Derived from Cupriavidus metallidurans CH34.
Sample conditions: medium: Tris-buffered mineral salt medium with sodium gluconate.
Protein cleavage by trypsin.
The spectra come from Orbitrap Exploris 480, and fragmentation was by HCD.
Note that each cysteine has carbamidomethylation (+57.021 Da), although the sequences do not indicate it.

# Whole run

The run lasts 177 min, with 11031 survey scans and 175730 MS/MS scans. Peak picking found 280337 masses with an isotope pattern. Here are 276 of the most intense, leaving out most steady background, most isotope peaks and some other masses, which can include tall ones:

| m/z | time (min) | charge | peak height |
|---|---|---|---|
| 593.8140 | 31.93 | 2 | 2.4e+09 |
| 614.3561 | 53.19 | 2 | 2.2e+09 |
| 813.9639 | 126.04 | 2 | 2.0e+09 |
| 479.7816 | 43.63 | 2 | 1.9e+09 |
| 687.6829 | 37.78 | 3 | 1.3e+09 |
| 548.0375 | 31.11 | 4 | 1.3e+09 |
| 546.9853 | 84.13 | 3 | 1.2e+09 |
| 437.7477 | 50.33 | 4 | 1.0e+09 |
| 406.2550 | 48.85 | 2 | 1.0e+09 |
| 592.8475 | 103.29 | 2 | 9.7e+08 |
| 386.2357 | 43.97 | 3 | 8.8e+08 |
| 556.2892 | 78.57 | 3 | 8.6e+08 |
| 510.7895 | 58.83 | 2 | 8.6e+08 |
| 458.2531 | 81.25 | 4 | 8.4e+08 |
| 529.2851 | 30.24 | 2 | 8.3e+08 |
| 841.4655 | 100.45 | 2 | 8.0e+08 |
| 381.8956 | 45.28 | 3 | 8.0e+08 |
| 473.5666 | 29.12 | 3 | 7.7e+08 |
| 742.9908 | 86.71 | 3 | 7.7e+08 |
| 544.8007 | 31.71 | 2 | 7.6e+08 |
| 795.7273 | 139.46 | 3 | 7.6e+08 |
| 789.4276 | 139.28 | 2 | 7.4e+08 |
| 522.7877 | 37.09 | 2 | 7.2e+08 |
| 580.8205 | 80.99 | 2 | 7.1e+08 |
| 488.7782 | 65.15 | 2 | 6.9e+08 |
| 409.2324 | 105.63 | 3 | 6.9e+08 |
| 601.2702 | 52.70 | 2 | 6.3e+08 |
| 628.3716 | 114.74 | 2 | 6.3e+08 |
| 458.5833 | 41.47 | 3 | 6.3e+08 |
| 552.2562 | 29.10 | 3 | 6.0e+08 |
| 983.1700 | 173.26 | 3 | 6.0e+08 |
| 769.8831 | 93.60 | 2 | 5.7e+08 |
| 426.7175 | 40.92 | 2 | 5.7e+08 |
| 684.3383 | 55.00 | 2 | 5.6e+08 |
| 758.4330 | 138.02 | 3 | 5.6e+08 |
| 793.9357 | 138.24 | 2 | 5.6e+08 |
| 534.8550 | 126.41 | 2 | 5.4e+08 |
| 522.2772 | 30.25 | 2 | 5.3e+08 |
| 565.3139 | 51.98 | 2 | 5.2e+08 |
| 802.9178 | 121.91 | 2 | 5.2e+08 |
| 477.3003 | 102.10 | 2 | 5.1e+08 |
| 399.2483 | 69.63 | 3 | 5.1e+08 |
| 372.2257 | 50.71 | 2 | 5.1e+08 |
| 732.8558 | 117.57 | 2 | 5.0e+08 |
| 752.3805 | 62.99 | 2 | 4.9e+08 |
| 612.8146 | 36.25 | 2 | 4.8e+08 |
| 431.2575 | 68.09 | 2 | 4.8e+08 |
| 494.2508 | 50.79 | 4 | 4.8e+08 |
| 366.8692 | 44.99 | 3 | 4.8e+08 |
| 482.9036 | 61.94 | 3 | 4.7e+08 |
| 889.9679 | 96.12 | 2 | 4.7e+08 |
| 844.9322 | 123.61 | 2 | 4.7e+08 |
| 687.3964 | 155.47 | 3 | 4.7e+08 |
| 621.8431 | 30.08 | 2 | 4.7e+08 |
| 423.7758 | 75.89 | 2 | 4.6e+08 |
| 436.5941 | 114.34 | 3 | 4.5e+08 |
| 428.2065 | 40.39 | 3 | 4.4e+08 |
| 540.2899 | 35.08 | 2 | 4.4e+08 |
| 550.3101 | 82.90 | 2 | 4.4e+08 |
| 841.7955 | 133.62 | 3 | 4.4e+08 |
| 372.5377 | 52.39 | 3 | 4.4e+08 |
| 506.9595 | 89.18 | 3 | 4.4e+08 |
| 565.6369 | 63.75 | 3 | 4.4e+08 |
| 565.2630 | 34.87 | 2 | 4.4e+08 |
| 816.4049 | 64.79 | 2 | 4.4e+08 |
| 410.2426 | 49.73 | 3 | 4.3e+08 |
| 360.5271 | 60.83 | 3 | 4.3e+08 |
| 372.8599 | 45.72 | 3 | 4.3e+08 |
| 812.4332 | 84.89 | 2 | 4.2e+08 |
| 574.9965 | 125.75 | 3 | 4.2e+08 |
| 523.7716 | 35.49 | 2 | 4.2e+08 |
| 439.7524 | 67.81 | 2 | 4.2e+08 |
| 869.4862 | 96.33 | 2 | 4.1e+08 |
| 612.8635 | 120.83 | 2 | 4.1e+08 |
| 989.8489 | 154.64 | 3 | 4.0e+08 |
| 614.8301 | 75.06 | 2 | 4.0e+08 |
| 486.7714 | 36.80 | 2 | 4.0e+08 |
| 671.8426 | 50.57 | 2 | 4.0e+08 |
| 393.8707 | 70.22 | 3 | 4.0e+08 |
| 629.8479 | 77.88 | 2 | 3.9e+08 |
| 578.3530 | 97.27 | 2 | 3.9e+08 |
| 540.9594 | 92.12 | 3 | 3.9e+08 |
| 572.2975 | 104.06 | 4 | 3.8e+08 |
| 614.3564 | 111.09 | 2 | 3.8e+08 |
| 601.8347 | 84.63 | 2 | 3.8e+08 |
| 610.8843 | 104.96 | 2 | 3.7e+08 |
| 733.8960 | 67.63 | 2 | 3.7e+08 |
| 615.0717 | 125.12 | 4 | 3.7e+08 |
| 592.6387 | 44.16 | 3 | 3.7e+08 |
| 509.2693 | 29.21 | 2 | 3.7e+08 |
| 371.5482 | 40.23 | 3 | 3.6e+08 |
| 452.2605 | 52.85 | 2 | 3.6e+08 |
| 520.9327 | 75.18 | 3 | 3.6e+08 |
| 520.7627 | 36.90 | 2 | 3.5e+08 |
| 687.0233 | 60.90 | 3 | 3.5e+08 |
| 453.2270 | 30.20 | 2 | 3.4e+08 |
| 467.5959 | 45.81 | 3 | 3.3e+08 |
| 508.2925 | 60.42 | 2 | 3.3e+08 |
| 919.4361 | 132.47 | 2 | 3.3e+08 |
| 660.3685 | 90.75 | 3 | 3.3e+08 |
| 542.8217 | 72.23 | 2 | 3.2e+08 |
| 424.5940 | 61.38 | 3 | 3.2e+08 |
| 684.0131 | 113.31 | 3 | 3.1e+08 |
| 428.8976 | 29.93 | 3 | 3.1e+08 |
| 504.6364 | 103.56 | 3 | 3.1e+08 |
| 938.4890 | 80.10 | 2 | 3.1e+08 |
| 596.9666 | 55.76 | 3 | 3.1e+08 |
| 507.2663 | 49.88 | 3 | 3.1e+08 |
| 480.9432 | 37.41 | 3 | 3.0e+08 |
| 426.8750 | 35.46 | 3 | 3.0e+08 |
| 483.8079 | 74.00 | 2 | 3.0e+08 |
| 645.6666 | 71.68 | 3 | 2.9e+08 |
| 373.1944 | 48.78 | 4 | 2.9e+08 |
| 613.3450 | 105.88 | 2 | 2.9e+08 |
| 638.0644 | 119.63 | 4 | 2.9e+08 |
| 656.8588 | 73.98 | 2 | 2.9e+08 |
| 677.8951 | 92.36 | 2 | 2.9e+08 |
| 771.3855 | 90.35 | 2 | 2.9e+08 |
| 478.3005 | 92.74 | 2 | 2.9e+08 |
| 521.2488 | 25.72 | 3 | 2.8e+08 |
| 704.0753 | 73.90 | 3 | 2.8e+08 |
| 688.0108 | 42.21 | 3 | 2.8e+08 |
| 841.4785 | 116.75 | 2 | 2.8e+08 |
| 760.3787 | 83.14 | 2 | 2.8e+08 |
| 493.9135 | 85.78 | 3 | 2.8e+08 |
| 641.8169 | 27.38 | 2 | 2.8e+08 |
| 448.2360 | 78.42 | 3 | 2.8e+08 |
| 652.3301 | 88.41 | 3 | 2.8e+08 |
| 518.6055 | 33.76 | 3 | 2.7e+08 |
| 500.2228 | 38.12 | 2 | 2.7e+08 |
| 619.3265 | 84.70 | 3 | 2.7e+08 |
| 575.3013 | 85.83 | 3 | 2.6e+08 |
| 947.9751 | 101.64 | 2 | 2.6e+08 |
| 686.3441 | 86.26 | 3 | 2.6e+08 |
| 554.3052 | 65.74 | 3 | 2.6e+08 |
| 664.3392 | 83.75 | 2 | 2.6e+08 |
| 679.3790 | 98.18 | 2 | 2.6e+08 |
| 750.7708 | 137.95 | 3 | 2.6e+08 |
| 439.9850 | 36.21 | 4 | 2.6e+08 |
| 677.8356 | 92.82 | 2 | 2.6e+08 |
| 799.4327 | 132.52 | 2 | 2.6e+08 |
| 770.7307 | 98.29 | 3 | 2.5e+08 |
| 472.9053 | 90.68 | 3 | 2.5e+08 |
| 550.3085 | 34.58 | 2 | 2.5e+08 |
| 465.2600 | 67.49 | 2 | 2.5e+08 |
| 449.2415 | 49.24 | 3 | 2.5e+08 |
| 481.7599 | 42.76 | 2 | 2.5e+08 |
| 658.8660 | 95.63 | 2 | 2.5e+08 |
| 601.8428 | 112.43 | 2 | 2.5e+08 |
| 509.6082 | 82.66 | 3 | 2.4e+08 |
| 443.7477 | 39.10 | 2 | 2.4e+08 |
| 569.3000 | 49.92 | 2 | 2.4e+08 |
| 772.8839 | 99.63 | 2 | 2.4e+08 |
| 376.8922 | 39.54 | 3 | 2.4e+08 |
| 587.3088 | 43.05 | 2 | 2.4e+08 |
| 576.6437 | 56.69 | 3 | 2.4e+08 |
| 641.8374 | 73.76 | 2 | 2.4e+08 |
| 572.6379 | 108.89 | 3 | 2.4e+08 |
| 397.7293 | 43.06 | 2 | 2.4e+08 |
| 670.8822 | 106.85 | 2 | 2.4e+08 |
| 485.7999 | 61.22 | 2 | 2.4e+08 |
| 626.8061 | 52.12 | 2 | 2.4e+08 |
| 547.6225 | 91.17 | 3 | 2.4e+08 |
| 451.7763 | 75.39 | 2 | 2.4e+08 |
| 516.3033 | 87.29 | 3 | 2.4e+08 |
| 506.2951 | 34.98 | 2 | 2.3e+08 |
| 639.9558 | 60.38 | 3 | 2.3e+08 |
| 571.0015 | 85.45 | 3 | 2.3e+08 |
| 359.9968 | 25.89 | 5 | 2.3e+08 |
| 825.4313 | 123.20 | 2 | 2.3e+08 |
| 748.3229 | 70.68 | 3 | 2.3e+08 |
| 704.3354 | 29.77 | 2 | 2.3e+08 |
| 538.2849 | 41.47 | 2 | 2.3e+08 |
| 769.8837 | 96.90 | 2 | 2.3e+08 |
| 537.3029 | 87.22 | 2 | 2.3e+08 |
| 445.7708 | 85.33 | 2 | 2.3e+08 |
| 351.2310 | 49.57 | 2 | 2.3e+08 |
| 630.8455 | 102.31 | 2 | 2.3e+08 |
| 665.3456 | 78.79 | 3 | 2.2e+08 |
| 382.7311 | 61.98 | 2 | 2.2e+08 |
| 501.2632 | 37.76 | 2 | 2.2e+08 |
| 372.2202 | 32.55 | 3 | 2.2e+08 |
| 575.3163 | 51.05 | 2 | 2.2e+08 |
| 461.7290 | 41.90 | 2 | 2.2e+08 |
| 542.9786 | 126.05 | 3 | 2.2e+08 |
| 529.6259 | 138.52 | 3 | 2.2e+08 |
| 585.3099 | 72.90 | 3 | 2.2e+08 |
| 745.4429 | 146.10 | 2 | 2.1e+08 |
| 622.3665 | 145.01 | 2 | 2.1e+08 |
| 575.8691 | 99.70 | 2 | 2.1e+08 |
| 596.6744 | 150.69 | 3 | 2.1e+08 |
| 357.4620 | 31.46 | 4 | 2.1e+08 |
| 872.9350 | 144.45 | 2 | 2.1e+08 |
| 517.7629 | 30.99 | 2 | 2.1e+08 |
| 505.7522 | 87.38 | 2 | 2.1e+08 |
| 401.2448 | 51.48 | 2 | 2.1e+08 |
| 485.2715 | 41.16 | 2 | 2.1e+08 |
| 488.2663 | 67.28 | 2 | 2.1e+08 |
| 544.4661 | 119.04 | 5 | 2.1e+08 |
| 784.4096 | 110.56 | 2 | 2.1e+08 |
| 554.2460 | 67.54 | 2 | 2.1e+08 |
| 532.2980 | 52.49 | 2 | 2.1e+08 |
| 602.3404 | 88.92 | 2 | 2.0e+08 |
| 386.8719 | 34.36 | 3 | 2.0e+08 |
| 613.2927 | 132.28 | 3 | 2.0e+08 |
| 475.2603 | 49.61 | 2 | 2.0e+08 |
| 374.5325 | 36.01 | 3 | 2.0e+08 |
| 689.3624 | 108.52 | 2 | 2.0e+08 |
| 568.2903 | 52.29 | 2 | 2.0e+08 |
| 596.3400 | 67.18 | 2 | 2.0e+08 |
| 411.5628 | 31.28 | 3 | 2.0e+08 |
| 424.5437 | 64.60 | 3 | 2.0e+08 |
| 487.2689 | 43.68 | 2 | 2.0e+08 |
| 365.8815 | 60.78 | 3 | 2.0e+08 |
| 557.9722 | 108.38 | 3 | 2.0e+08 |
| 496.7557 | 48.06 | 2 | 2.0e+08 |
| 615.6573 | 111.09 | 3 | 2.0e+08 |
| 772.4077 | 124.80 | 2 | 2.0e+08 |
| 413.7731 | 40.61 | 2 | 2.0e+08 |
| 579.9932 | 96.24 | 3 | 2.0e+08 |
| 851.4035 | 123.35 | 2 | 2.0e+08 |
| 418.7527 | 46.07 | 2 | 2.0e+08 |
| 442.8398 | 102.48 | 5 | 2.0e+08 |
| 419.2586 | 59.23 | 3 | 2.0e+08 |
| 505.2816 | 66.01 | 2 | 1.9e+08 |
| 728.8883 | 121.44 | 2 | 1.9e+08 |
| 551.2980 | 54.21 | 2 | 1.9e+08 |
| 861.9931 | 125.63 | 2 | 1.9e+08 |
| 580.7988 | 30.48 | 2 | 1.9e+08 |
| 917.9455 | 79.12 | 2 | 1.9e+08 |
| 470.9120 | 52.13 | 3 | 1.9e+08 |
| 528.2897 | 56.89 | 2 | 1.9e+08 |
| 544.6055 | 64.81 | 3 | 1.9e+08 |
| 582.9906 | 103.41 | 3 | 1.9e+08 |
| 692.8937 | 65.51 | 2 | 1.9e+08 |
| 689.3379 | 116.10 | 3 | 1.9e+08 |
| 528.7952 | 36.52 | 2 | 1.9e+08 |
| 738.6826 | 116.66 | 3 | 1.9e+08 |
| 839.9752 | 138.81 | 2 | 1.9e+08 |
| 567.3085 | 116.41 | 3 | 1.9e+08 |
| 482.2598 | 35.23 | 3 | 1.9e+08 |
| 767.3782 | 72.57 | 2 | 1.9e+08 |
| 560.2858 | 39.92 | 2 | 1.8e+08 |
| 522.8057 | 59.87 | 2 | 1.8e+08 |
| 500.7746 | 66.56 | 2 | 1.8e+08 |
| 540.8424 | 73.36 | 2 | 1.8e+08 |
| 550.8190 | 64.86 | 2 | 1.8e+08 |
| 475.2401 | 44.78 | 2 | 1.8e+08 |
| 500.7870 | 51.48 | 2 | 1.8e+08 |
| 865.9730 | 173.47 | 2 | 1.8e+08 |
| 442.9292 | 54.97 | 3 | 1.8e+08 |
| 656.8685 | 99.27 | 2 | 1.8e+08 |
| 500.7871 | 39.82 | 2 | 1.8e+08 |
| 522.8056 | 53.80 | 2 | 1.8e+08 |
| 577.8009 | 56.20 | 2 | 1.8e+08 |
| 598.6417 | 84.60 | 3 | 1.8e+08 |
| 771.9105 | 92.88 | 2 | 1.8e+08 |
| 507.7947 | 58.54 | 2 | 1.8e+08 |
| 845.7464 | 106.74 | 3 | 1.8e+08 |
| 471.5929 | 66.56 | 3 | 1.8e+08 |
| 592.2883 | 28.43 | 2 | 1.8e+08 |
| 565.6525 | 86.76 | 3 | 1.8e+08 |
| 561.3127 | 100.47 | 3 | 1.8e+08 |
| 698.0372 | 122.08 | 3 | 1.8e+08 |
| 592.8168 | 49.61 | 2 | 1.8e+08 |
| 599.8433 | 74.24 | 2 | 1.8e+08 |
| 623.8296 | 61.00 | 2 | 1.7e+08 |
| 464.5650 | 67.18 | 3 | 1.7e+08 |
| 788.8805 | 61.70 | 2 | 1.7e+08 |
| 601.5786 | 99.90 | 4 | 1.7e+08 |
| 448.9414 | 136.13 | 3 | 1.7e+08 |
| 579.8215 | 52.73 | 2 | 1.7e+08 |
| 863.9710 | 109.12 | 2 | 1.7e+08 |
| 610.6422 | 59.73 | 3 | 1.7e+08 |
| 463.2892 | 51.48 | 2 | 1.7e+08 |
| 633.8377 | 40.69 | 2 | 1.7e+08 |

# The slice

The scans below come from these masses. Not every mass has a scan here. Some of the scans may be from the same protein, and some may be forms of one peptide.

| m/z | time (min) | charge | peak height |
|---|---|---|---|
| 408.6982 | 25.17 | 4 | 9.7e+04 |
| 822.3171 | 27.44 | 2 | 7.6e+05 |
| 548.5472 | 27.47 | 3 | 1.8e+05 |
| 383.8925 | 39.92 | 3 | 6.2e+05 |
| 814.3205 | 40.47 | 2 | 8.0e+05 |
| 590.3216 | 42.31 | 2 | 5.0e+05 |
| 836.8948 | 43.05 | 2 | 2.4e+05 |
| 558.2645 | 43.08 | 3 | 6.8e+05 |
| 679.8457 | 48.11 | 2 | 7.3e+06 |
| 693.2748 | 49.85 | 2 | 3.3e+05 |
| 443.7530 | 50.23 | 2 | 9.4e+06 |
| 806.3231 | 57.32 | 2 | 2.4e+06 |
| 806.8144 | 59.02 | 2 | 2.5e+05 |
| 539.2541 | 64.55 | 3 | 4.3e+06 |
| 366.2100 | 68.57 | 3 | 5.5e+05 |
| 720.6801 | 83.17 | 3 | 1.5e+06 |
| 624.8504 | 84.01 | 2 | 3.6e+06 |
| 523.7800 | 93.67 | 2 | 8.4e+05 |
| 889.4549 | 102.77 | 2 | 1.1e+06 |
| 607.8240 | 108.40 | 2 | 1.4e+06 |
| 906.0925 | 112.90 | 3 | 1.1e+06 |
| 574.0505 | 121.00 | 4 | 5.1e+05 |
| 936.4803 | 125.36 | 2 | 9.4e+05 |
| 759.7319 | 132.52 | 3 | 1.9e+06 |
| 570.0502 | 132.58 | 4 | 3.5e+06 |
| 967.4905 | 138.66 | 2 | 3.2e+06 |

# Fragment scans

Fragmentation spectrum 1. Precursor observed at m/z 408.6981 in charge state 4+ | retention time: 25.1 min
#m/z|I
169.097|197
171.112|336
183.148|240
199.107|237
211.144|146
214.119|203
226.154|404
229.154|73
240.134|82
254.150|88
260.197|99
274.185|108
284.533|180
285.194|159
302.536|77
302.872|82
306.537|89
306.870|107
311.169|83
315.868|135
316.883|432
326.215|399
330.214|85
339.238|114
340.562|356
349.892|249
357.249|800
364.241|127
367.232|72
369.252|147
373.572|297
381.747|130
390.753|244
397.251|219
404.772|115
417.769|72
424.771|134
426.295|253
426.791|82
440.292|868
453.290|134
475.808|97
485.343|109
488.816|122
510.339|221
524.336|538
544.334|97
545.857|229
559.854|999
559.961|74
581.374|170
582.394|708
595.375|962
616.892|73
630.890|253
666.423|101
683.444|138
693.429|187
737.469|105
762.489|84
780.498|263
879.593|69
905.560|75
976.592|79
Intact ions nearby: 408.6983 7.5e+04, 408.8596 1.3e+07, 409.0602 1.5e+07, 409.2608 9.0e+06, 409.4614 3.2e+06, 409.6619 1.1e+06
Ion assignments: no ion series assigned
Best hit: no confident match

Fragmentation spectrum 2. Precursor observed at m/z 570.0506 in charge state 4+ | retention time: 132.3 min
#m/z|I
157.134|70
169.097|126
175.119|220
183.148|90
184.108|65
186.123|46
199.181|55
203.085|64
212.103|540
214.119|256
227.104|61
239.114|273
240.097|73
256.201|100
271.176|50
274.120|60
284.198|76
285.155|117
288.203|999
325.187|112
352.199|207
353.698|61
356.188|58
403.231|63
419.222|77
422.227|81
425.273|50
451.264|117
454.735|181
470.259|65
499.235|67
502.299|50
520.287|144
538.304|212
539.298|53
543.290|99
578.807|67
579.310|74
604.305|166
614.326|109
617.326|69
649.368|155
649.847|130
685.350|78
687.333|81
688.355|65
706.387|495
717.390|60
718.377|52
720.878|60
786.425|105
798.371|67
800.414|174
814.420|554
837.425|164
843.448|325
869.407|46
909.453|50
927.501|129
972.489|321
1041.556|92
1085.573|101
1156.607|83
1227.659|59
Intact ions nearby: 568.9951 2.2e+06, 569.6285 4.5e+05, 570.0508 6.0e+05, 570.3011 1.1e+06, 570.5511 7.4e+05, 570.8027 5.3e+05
Ion assignments: {"y(1) +R": 175.12, "y(2) +I": 288.20, "y(3) +D": 403.23, "y(4) +V": 502.30, "y(5) +F": 649.37, "y(5)++": 325.19, "y(6) +H": 786.43, "y(7) +G": 843.45, "y(7)++": 422.23, "y(8) +E": 972.49, "y(9) +I": 1085.57, "y(9)++": 543.29, "y(10) +A": 1156.61, "y(10)++": 578.81, "y(11) +A": 1227.66, "y(11)++": 614.33, "y(12)++ +A": 649.85, "y(14)++ +AA": 720.88, "b(2) +TH": 239.11, "b(3) +L": 352.20, "b(4) +V": 451.26, "b(5) +S": 538.30, "b(7) +PA": 706.39, "b(7)++": 353.70, "b(8) +M": 837.43, "b(8)++": 419.22, "b(9)++ +A": 454.74, "y(2)-NH3": 271.18, "b(5)-H2O": 520.29, "PA internal": 169.10, "AM internal": 203.09, "AAA internal": 214.12, "AMA internal": 274.12, "AAAA internal": 285.16, "y(10)++ isotope": 579.31}
Best hit: THLVSPAMAAAAAIEGHFVDIR 0.99

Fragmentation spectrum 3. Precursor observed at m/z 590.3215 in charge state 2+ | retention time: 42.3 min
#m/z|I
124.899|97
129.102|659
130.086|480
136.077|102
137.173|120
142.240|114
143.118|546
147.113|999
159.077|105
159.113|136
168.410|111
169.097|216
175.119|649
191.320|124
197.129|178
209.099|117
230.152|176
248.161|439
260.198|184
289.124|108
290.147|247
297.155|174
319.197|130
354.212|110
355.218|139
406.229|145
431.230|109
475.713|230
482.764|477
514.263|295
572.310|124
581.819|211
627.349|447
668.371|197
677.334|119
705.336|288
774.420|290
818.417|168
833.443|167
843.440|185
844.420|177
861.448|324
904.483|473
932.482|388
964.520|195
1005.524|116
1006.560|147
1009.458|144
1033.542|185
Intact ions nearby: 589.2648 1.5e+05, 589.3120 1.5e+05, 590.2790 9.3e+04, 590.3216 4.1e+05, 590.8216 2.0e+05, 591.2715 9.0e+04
Ion assignments: {"y(1) +K": 147.11, "y(2) +T": 248.16, "y(3) +A": 319.20, "y(4) +S": 406.23, "b(4)": 514.26, "b(5) +L": 627.35, "b(6) +F": 774.42, "b(7) +S": 861.45, "b(7)++": 431.23, "b(8) +A": 932.48, "b(9) +T": 1033.54, "y(1)-H2O": 129.10, "y(1)-NH3": 130.09, "y(2)-H2O": 230.15, "y(9)-H2O": 1005.52, "b(7)-H2O": 843.44, "b(7)-NH3": 844.42, "precursor-NH3++": 581.82, "SA internal": 159.08}
Best hit: RVEELFSATK 0.99

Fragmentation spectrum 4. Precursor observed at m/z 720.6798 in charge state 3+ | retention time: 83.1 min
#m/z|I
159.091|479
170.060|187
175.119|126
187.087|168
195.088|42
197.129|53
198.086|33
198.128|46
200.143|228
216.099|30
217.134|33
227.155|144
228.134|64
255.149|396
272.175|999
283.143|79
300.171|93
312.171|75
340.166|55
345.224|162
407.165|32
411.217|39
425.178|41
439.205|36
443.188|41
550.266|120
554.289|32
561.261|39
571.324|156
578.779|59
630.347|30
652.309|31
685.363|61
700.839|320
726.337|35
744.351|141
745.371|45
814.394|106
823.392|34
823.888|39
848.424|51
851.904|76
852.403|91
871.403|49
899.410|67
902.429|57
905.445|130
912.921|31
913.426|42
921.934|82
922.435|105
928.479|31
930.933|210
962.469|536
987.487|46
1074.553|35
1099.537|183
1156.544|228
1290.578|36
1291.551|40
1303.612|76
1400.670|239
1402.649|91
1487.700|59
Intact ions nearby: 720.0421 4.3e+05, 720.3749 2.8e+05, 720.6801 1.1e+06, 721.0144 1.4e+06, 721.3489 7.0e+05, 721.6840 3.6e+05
Ion assignments: {"y(1) +R": 175.12, "y(3) +GI": 345.22, "y(5) +PE": 571.32, "y(6) +N": 685.36, "y(7) +Y": 848.42, "y(8) +G": 905.45, "y(9) +G": 962.47, "y(10) +H": 1099.54, "y(10)++": 550.27, "y(11) +G": 1156.54, "y(11)++": 578.78, "y(12) +F": 1303.61, "y(12)++": 652.31, "y(13) +P": 1400.67, "y(13)++": 700.84, "y(14) +S": 1487.70, "y(14)++": 744.35, "y(16)++ +GT": 823.39, "y(17)++ +G": 851.90, "y(18)++ +T": 902.43, "y(19)++ +G": 930.93, "y(20)++ +I": 987.49, "b(2) +WI": 300.17, "y(5)-NH3": 554.29, "y(16)-H2O++": 814.39, "y(19)-H2O++": 921.93, "y(19)-NH3++": 922.44, "b(18)-H2O++": 899.41, "a(2)": 272.18, "GH internal": 195.09, "GTG-H2O internal": 198.09, "GTG internal": 216.10, "PFGH internal": 439.21, "immonium W": 159.09, "y(16)++ isotope": 823.89, "y(17)++ isotope": 852.40}
Best hit: WIGTGGTSPFGHGGYNPEGIR 0.99

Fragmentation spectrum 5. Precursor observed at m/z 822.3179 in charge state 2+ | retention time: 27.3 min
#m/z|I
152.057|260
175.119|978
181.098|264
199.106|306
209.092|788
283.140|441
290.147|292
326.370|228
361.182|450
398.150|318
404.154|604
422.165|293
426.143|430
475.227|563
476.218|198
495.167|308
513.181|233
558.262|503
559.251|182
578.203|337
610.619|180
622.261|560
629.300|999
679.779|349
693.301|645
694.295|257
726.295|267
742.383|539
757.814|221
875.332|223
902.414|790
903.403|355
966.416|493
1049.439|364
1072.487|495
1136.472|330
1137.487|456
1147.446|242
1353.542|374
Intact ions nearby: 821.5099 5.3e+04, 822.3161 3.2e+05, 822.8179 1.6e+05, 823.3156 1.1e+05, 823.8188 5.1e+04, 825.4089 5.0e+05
Ion assignments: {"y(1) +R": 175.12, "y(2) +D": 290.15, "y(3) +A": 361.18, "y(4) +N": 475.23, "y(5) +M[+15.9949]": 622.26, "y(6) +A": 693.30, "y(8) +CL": 966.42, "y(5)-CH4SO": 558.26, "y(6)-CH4SO": 629.30, "y(7)-CH4SO": 742.38, "y(8)-CH4SO": 902.41, "y(12)-CH4SO": 1353.54, "b(2)-H2O": 209.09, "b(4)-H2O": 426.14, "b(5)-H2O": 513.18, "a(2)": 199.11}
Best hit: EPGCSM[+15.9949]CLAM[+15.9949]NADR 0.99

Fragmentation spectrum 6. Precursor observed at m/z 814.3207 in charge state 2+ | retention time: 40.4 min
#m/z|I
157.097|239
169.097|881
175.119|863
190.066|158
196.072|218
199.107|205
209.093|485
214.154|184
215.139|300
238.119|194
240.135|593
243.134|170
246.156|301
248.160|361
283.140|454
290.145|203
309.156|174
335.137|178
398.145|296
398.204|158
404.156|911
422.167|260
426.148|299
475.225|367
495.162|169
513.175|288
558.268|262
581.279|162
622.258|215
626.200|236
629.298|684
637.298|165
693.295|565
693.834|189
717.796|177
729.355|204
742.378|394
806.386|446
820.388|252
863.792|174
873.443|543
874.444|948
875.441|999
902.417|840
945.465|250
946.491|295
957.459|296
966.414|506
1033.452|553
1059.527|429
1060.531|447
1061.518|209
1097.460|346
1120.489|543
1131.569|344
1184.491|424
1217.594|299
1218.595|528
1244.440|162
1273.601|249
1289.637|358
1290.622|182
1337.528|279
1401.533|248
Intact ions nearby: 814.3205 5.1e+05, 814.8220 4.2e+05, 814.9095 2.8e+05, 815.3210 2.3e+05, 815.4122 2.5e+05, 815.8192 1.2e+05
Relative to scan 5, this peptide measures about 15.99 Da lighter. The peaks in common include that scan's y(1), y(2), y(4), y(5), y(6) and y(8).
Ion assignments: {"y(1) +R": 175.12, "y(2) +D": 290.15, "y(4) +NA": 475.23, "y(5) +M[+15.9949]": 622.26, "y(6) +A": 693.30, "y(7) +L": 806.39, "y(8) +C": 966.41, "y(9) +M": 1097.46, "y(10) +S": 1184.49, "y(12) +GC": 1401.53, "y(6)-CH4SO": 629.30, "y(8)-CH4SO": 902.42, "y(9)-CH4SO": 1033.45, "y(10)-CH4SO": 1120.49, "b(2)-H2O": 209.09, "b(4)-H2O": 426.15, "b(5)-H2O": 513.18, "a(2)": 199.11}
Best hit: EPGCSMCLAM[+15.9949]NADR 0.99

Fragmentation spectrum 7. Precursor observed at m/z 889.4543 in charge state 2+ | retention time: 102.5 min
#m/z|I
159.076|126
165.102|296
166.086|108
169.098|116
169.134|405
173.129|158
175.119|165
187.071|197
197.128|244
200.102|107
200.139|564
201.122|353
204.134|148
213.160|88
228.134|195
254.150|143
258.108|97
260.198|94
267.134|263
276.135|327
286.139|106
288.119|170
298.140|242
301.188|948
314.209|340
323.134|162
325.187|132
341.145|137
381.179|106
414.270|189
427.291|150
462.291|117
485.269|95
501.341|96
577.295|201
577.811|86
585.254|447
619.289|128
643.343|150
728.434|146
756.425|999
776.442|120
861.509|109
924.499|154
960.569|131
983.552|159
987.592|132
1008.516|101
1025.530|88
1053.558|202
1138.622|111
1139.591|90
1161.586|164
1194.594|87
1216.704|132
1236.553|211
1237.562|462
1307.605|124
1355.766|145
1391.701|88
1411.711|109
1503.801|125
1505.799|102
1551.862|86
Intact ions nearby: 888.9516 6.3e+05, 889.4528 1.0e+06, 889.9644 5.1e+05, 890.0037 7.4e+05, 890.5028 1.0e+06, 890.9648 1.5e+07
Ion assignments: no ion series assigned
Best hit: unassigned

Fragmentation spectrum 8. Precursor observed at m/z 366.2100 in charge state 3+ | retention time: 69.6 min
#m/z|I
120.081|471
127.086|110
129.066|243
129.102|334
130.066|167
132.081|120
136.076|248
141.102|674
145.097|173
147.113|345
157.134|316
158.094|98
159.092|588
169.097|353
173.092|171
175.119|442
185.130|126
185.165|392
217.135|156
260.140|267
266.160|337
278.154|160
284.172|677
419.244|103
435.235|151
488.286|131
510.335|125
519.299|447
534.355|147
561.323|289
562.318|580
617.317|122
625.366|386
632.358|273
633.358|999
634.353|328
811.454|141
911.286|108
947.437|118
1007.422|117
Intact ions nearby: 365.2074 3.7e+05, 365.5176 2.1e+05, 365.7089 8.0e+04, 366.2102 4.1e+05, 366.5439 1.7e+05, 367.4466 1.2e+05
Ion assignments: {"y(1) +K": 147.11, "y(2) +H": 284.17, "y(4) +LI": 510.34, "y(5) +D": 625.37, "y(6) +W": 811.45, "b(2) +IA": 185.13, "y(1)-H2O": 129.10, "y(2)-H2O": 266.16, "a(2)": 157.13, "immonium W": 159.09}
Best hit: IATWDLIHK 0.98

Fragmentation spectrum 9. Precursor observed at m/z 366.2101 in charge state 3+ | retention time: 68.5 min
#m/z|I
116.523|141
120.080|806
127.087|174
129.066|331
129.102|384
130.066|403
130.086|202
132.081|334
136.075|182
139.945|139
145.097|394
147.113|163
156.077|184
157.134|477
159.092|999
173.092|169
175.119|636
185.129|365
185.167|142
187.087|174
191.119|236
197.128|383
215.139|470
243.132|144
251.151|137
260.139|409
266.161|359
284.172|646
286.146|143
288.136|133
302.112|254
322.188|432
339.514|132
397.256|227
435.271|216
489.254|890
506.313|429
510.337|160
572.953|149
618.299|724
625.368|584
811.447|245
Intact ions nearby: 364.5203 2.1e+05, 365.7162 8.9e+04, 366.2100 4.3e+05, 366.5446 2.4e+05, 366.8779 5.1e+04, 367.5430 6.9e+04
Same precursor as scan 8. Shared peaks include scan 8's b(2), y(1), y(2), y(4), y(5) and y(6).
Ion assignments: {"y(1) +K": 147.11, "y(2) +H": 284.17, "y(3) +I": 397.26, "y(4) +L": 510.34, "y(5) +D": 625.37, "y(6) +W": 811.45, "b(2) +IA": 185.13, "y(1)-H2O": 129.10, "y(1)-NH3": 130.09, "y(2)-H2O": 266.16, "a(2)": 157.13, "immonium W": 159.09}
Best hit: IATWDLIHK 0.99

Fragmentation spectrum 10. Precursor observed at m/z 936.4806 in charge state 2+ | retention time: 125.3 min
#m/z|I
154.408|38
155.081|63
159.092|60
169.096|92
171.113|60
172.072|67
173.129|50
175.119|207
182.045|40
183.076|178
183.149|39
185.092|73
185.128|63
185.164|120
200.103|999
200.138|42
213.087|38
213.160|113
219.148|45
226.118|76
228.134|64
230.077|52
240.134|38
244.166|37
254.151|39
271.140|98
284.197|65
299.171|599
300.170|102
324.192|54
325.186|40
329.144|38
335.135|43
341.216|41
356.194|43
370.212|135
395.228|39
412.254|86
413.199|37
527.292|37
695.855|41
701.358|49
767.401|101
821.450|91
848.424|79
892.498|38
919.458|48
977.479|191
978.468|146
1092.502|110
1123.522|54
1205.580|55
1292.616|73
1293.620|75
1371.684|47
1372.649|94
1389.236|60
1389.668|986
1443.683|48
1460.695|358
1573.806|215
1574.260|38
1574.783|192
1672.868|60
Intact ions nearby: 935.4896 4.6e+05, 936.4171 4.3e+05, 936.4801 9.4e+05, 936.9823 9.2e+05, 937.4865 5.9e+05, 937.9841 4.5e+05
Ion assignments: {"y(1) +R": 175.12, "y(5)": 701.36, "y(6) +F": 848.42, "y(7) +E": 977.48, "y(8) +D": 1092.50, "y(9) +I": 1205.58, "y(10) +S": 1292.62, "y(11) +P": 1389.67, "y(12) +A": 1460.70, "y(13) +I": 1573.81, "y(14) +V": 1672.87, "b(2) +AQ": 200.10, "b(3) +V": 299.17, "b(4) +I": 412.25, "y(11)-NH3": 1372.65, "y(12)-NH3": 1443.68, "b(2)-NH3": 183.08, "b(4)-NH3": 395.23, "AP internal": 169.10, "PS internal": 185.09, "IA internal": 185.13, "VI-CO internal": 185.16, "QV-CO internal": 200.14, "VI internal": 213.16, "QV internal": 228.13, "VIA internal": 284.20, "QVI internal": 341.22, "PSID internal": 413.20, "y(10) isotope": 1293.62}
Best hit: AQVIAPSIDEFYYLSR 0.99

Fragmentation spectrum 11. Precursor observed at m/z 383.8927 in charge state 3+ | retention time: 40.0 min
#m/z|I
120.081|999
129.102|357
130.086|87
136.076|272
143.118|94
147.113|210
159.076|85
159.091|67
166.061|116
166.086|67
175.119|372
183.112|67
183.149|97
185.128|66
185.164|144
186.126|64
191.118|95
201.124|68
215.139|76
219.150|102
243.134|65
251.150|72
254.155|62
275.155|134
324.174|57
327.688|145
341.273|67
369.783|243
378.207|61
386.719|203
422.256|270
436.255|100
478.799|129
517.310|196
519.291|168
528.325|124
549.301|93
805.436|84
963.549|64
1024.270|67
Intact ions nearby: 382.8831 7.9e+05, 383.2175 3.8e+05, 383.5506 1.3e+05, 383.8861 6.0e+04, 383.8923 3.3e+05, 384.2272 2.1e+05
Ion assignments: no ion series assigned
Best hit: unidentified

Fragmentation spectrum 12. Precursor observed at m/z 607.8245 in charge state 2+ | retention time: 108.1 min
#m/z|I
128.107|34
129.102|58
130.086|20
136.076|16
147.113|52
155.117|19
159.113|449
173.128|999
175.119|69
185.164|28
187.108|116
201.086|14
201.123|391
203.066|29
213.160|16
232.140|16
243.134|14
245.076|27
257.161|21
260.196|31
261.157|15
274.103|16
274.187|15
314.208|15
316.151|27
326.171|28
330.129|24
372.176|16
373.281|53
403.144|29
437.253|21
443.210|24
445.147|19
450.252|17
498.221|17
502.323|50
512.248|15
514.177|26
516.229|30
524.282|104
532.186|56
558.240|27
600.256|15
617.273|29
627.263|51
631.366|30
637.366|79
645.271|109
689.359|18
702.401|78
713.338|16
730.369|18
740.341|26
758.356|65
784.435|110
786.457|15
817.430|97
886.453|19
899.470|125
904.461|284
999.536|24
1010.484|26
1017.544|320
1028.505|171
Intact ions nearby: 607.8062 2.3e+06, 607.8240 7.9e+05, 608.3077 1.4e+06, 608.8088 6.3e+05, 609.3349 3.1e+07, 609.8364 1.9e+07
Ion assignments: {"y(1) +K": 147.11, "y(5)": 689.36, "y(7)++ +PL": 450.25, "b(2) +SD": 203.07, "b(3) +I": 316.15, "y(1)-H2O": 129.10, "y(1)-NH3": 130.09, "y(2)-H2O": 257.16, "y(6)-H2O": 784.44}
Best hit: SDIPLDWLQK 0.90

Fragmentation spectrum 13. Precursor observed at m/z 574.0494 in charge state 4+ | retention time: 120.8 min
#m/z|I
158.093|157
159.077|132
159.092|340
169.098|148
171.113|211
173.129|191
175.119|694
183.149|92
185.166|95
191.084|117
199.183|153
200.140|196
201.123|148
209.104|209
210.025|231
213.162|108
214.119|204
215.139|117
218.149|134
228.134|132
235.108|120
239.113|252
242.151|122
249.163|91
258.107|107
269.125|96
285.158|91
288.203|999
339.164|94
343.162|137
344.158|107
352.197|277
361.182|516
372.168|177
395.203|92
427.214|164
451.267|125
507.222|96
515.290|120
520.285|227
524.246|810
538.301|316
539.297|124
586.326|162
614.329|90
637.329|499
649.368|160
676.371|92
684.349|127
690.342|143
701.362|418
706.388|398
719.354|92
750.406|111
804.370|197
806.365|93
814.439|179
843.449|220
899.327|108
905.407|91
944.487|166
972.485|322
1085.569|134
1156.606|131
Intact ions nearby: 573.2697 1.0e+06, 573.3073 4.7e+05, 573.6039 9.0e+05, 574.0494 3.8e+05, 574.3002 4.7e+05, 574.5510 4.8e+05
Against scan 2, this peptide measures about 16.00 Da heavier. Shared peaks include that scan's y(1), y(2), y(5), y(7), y(8), y(9), y(10) and y(11)++. Shifted by that mass, divided by the ion's charge: scan 2's b(8)++ to 427.21.
Ion assignments: {"y(1) +R": 175.12, "y(2) +I": 288.20, "y(5) +FVD": 649.37, "y(7) +GH": 843.45, "y(8) +E": 972.49, "y(9) +I": 1085.57, "y(10) +A": 1156.61, "y(11)++ +A": 614.33, "b(2) +TH": 239.11, "b(3) +L": 352.20, "b(4) +V": 451.27, "b(5) +S": 538.30, "b(7) +PA": 706.39, "b(8)++ +M[+15.9949]": 427.21, "y(1)-NH3": 158.09, "y(13)-H2O++": 676.37, "b(5)-H2O": 520.29, "AAA internal": 214.12, "AAAA internal": 285.16}
Best hit: THLVSPAM[+15.9949]AAAAAIEGHFVDIR 0.99

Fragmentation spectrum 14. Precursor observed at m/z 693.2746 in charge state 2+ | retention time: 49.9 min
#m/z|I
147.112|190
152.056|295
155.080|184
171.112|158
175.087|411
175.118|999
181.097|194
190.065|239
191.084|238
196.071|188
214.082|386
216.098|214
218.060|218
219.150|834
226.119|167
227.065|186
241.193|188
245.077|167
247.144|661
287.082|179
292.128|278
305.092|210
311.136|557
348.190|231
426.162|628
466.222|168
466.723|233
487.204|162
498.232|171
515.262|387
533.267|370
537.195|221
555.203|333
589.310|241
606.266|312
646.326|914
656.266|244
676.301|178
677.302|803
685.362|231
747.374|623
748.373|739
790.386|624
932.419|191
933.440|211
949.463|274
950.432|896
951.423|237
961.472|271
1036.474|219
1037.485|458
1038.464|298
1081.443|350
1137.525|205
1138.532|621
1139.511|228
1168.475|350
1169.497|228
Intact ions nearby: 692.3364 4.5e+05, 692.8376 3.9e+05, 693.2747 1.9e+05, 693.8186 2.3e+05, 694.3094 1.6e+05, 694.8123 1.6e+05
Ion assignments: {"y(1) +R": 175.12, "y(5)": 606.27, "y(6) +A": 677.30, "y(7) +L": 790.39, "y(8) +C": 950.43, "y(9) +M": 1081.44, "y(10) +S": 1168.48, "b(2) +GC": 218.06, "b(3) +S": 305.09, "y(8)-H2O": 932.42, "b(3)-H2O": 287.08, "a(2)": 190.07}
Best hit: GCSMCLAMNADR 0.99

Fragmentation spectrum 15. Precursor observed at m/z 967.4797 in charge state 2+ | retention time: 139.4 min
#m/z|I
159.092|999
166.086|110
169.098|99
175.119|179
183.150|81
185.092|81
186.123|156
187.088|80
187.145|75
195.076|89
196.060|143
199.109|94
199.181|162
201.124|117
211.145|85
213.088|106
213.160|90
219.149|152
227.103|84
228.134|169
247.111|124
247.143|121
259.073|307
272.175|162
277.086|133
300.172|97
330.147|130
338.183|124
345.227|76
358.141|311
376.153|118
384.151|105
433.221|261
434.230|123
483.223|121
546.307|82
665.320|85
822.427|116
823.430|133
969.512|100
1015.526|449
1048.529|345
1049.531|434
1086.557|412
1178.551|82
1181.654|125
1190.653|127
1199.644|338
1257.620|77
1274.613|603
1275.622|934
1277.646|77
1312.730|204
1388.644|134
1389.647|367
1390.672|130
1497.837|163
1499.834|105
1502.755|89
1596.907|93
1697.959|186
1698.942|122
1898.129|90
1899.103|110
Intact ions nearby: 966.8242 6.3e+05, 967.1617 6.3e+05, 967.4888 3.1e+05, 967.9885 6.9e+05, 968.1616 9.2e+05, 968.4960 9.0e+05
Ion assignments: {"y(1) +R": 175.12, "y(2) +Y": 338.18, "y(6)": 822.43, "y(8) +PE": 1048.53, "y(10) +PE": 1274.61, "y(11) +N": 1388.64, "b(2) +FV": 247.14, "b(3) +W": 433.22, "b(4) +L": 546.31, "a(2)": 219.15, "immonium W": 159.09, "y(8) isotope": 1049.53, "y(10) isotope": 1275.62}
Best hit: FVWLNPEPEGLWQYR 0.99

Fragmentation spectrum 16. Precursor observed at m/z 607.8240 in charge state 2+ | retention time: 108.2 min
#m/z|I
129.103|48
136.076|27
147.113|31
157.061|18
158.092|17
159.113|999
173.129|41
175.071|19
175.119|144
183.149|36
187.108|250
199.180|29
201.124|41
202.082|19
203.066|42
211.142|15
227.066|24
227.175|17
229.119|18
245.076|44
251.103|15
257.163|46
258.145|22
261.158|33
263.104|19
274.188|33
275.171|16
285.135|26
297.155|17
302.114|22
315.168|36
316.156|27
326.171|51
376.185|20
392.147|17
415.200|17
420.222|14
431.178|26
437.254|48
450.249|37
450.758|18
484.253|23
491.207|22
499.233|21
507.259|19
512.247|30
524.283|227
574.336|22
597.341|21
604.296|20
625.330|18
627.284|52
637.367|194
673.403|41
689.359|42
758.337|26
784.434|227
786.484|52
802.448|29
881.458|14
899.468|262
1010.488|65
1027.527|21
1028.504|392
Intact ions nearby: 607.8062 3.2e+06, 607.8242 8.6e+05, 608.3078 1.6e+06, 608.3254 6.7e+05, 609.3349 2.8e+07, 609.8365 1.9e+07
The same precursor as scan 12 and at about the same time. Recurring here: scan 12's b(2), b(3), y(1), y(5) and y(7)++.
Ion assignments: {"y(1) +K": 147.11, "y(2) +Q": 275.17, "y(4) +WL": 574.34, "y(5) +D": 689.36, "y(6) +L": 802.45, "y(7)++ +P": 450.25, "b(2) +SD": 203.07, "b(3) +I": 316.16, "y(1)-H2O": 129.10, "y(2)-H2O": 257.16, "y(2)-NH3": 258.15, "y(6)-H2O": 784.43, "a(2)": 175.07}
Best hit: SDIPLDWLQK 0.90

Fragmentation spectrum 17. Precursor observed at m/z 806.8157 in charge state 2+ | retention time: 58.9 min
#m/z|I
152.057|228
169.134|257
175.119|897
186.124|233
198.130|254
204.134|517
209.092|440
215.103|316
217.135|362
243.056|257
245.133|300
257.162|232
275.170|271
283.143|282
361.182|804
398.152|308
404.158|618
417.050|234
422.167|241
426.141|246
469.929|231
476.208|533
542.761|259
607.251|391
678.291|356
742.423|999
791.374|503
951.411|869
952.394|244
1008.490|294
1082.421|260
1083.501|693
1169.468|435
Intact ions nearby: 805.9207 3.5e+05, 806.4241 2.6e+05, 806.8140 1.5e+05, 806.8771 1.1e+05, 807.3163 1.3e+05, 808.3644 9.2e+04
Against scan 6, the neutral mass is about 15.01 Da lighter. Recurring here: that scan's y(1). Shifted by that mass: scan 6's y(5) to 607.25, y(6) to 678.29, y(7) to 791.37, y(8) to 951.41, y(10) to 1169.47.
Ion assignments: {"y(1) +R": 175.12, "y(3) +AD": 361.18, "y(4) +N[+0.9840]": 476.21, "y(5) +M": 607.25, "y(6) +A": 678.29, "y(7) +L": 791.37, "y(8) +C": 951.41, "y(9) +M": 1082.42, "y(10) +S": 1169.47, "b(2)-H2O": 209.09, "b(4)-H2O": 426.14}
Best hit: EPGCSMCLAMN[+0.9840]ADR 0.99

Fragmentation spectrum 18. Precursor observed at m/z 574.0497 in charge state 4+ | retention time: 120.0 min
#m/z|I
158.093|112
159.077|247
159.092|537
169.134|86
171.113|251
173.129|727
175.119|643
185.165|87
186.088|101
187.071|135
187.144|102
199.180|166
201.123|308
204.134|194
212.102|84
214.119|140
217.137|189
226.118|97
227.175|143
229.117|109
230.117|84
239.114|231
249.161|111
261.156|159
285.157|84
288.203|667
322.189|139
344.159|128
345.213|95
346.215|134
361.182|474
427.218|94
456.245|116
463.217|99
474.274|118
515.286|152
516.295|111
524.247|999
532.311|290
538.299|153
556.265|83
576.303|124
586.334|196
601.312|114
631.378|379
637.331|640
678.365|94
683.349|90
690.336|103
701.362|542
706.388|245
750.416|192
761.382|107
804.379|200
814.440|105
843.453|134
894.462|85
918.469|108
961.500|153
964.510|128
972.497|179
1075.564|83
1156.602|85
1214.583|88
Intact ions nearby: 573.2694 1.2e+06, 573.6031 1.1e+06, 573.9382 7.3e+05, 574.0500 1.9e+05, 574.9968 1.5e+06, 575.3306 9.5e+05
The same precursor as scan 13. The peaks in common include that scan's b(5), b(7), b(8)++, y(1), y(2), y(7), y(8) and y(10).
Ion assignments: {"y(1) +R": 175.12, "y(2) +I": 288.20, "y(7)": 843.45, "y(8) +E": 972.50, "y(10) +AI": 1156.60, "b(2) +TH": 239.11, "b(5) +LVS": 538.30, "b(7) +PA": 706.39, "b(8)++ +M[+15.9949]": 427.22, "y(1)-NH3": 158.09}
Best hit: THLVSPAM[+15.9949]AAAAAIEGHFVDIR 0.90

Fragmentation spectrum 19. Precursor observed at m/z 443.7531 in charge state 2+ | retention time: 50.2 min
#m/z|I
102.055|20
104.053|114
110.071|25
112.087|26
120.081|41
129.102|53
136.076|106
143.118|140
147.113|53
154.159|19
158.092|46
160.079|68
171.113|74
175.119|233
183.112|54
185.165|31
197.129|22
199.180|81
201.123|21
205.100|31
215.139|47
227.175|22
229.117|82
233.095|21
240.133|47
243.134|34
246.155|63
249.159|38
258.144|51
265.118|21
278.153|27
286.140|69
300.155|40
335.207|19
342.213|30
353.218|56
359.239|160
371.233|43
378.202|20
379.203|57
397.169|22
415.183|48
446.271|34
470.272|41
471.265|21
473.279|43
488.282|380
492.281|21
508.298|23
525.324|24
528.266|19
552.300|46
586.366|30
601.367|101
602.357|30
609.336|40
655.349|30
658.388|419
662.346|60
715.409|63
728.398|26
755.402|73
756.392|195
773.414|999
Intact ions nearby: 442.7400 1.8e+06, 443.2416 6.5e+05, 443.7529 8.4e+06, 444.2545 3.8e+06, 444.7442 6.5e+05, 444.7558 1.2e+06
Ion assignments: {"y(1) +R": 175.12, "y(3) +AL": 359.24, "y(5) +EL": 601.37, "b(2) +VA": 171.11, "b(3) +D": 286.14, "b(4) +E": 415.18, "b(5) +L": 528.27, "y(1)-NH3": 158.09, "y(3)-NH3": 342.21, "b(4)-H2O": 397.17, "a(2)": 143.12, "a(3)": 258.14, "immonium E": 102.06, "immonium R-NH3": 112.09}
Best hit: VADELALR 0.45

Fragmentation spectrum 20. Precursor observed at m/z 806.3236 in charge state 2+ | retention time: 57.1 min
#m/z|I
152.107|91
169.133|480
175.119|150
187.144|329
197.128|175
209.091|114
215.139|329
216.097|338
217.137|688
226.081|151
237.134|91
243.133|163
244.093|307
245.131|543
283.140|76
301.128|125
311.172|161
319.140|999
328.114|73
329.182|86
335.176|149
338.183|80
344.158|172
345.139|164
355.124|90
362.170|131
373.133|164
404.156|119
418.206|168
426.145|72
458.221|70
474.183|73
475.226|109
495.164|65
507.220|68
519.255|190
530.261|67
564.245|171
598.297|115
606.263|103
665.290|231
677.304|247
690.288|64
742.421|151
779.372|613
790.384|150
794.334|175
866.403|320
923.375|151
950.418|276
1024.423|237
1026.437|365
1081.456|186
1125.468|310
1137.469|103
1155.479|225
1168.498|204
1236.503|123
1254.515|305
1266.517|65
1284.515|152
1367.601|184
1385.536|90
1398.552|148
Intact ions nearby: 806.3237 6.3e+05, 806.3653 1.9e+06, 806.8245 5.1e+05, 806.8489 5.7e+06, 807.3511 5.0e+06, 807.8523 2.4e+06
Compared with scan 17, this peptide measures about 0.98 Da lighter. Shared peaks include that scan's y(1). Moved by the same mass: that scan's y(4) to 475.23, y(5) to 606.26, y(6) to 677.30, y(7) to 790.38, y(8) to 950.42.
Ion assignments: {"y(1) +R": 175.12, "y(4) +NAD": 475.23, "y(5) +M": 606.26, "y(6) +A": 677.30, "y(7) +L": 790.38, "y(8) +C": 950.42, "y(9) +M": 1081.46, "y(10) +S": 1168.50, "y(12) +GC": 1385.54, "y(3)-NH3": 344.16, "b(2)-H2O": 209.09, "b(4)-H2O": 426.15}
Best hit: EPGCSMCLAMNADR 0.90
Probably co-isolated: LMIETTEETGGDGMK, 2+, precursor 806.37. Ions: b(2) 245.13, y(3) 335.18, y(5) 507.22, y(6) 564.25, y(7) 665.29, y(8) 794.33, y(9) 923.38, y(10) 1024.42, y(11) 1125.47, y(12) 1254.52, y(13) 1367.60

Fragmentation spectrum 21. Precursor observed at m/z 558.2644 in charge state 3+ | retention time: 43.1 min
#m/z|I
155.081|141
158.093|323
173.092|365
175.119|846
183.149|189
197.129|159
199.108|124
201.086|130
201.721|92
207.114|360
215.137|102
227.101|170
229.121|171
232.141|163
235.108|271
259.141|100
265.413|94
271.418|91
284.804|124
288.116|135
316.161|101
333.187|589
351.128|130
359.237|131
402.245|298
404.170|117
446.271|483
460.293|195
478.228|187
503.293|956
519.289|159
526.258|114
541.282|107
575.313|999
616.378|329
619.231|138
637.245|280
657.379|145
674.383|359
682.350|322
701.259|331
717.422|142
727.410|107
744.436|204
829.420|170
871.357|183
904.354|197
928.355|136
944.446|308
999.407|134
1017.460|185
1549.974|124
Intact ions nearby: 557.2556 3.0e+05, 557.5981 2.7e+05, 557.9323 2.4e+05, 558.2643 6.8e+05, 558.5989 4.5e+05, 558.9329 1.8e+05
Ion assignments: {"y(1) +R": 175.12, "y(3) +GT": 333.19, "y(4) +L": 446.27, "y(5) +E": 575.31, "y(6) +V": 674.38, "b(2) +AY": 235.11, "b(4) +KD": 478.23, "b(7) +YDD": 871.36, "b(8) +Q": 999.41, "y(1)-NH3": 158.09, "y(2)-NH3": 259.14, "y(3)-NH3": 316.16, "a(2)": 207.11}
Best hit: AYKDYDDQVELGTR 0.99
Probably co-isolated: ATDFYTGVSR, 2+, precursor 558.77. Ions: b(2) 173.09, y(5) 519.29, y(6) 682.35, y(7) 829.42, y(8) 944.45

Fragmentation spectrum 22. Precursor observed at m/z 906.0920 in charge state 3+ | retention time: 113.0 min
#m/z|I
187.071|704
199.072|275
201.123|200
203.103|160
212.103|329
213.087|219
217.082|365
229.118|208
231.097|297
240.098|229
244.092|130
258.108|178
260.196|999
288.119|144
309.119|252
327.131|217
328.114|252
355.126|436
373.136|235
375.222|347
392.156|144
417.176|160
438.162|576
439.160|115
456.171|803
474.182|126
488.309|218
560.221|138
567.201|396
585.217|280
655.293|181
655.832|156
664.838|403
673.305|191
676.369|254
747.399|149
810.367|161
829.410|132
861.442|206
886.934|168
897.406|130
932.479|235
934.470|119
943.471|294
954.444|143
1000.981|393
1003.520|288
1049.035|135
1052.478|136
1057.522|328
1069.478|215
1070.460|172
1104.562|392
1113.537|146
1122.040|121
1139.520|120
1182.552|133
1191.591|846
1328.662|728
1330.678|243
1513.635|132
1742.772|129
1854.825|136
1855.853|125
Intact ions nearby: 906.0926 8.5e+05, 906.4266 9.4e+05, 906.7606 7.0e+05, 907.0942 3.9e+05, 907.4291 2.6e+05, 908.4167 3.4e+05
Ion assignments: {"y(2) +IK": 260.20, "y(3) +D": 375.22, "y(4) +L": 488.31, "y(6) +GM": 676.37, "y(7) +A": 747.40, "y(8) +N": 861.44, "y(9) +A": 932.48, "y(10) +A": 1003.52, "y(11) +T": 1104.56, "y(12) +S": 1191.59, "y(13) +H": 1328.66, "y(13)++": 664.84, "y(16)++ +DTI": 829.41, "y(17)++ +D": 886.93, "y(18)++ +L": 943.47, "y(19)++ +D": 1000.98, "y(20)++ +L": 1057.52, "y(21)++ +E": 1122.04, "b(2) +EG": 187.07, "b(3) +A": 258.11, "b(4) +D": 373.14, "b(5) +T": 474.18, "b(18)": 1855.85, "y(13)-H2O++": 655.83, "y(18)-H2O++": 934.47, "y(21)-NH3++": 1113.54, "b(3)-H2O": 240.10, "b(4)-H2O": 355.13, "b(5)-H2O": 456.17, "b(6)-H2O": 585.22, "DT-H2O internal": 199.07, "LD-CO internal": 201.12, "TE-CO internal": 203.10, "TE-H2O internal": 213.09, "DT internal": 217.08, "LD internal": 229.12, "TE internal": 231.10, "GAD internal": 244.09, "ADT internal": 288.12, "GMLD internal": 417.18}
Best hit: EGADTELDLDDTIHSTAANAGMLDIK 0.99

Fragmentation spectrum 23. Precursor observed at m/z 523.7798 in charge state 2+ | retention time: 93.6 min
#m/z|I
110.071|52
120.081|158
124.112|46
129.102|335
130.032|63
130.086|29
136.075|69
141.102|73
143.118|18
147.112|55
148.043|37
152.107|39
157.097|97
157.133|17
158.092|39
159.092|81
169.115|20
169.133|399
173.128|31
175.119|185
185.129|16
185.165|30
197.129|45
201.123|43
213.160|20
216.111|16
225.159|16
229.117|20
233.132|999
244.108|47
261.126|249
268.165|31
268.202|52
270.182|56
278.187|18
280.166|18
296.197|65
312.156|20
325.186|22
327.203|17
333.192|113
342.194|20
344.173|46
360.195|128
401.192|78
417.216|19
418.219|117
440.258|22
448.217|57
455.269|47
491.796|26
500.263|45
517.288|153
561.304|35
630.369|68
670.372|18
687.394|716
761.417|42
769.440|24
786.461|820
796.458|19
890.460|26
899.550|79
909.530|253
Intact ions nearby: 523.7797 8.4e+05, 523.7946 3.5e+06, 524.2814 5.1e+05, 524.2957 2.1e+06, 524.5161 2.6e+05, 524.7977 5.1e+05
Ion assignments: {"y(1) +K": 147.11, "y(2) +W": 333.19, "y(3) +D": 448.22, "y(4) +I": 561.30, "y(6) +SL": 761.42, "y(7) +E": 890.46, "b(2) +GV": 157.10, "y(1)-NH3": 130.09, "a(2)": 129.10, "immonium W": 159.09}
Best hit: GVESLIDWK 0.90
Probably co-isolated: M[+15.9949]IVGLVGWR, 2+, precursor 523.79. Ions: y(1) 175.12, b(2) 261.13, b(3) 360.20, b(4) 417.22, y(3) 418.22, y(4) 517.29, y(5) 630.37, y(6) 687.39, y(7) 786.46

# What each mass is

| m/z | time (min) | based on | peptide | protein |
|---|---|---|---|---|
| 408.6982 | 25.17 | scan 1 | not assigned | - |
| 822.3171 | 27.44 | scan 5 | EPGCSM[+15.9949]CLAM[+15.9949]NADR | leuC |
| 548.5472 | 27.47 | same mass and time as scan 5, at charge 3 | EPGCSM[+15.9949]CLAM[+15.9949]NADR | leuC |
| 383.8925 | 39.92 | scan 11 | not assigned | - |
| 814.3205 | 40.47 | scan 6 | EPGCSMCLAM[+15.9949]NADR | leuC |
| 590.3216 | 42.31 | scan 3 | RVEELFSATK | VWA domain-containing protein (Q1LPQ6) |
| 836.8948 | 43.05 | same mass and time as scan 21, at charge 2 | AYKDYDDQVELGTR | VWA domain-containing protein (Q1LPQ6) |
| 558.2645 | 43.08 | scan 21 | AYKDYDDQVELGTR | VWA domain-containing protein (Q1LPQ6) |
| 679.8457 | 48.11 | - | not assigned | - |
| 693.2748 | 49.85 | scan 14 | GCSMCLAMNADR | leuC |
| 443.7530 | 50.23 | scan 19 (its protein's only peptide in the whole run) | VADELALR (only a guess) | tadC, if the peptide is right (rests on one peptide) |
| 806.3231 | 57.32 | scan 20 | EPGCSMCLAMNADR | leuC |
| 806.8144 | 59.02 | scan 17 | EPGCSMCLAMN[+0.9840]ADR | leuC |
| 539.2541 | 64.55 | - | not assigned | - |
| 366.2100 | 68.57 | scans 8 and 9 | IATWDLIHK | VWA domain-containing protein (Q1LPQ6) |
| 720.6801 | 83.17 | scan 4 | WIGTGGTSPFGHGGYNPEGIR | VWA domain-containing protein (Q1LPQ6) |
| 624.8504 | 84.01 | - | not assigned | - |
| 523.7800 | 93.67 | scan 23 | GVESLIDWK | VWA domain-containing protein (Q1LPQ6) |
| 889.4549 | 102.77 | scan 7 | not assigned | - |
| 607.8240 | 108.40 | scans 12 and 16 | SDIPLDWLQK | VWA domain-containing protein (Q1LPQ6) |
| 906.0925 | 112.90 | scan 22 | EGADTELDLDDTIHSTAANAGMLDIK | VWA domain-containing protein (Q1LPQ6) |
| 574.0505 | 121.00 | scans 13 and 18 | THLVSPAM[+15.9949]AAAAAIEGHFVDIR | leuC |
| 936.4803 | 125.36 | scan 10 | AQVIAPSIDEFYYLSR | VWA domain-containing protein (Q1LPQ6) |
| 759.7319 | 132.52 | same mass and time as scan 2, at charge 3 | THLVSPAMAAAAAIEGHFVDIR | leuC |
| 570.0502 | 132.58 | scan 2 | THLVSPAMAAAAAIEGHFVDIR | leuC |
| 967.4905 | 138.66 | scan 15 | FVWLNPEPEGLWQYR | VWA domain-containing protein (Q1LPQ6) |

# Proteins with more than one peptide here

- Scans 2, 5, 6, 13, 14, 17, 18 and 20: 3 peptides of 3-isopropylmalate dehydratase large subunit (leuC, Q1LKH4). These scans cover residues 407-420 and 445-466 of its 469 residues.
- Scans 3, 4, 8, 9, 10, 12, 15, 16, 21, 22 and 23: 9 peptides of VWA domain-containing protein (Rmet_0984, Q1LPQ6). These scans cover residues 30-45, 68-86, 130-150, 169-182, 197-222, 249-258, 289-297 and 346-360 of its 391 residues.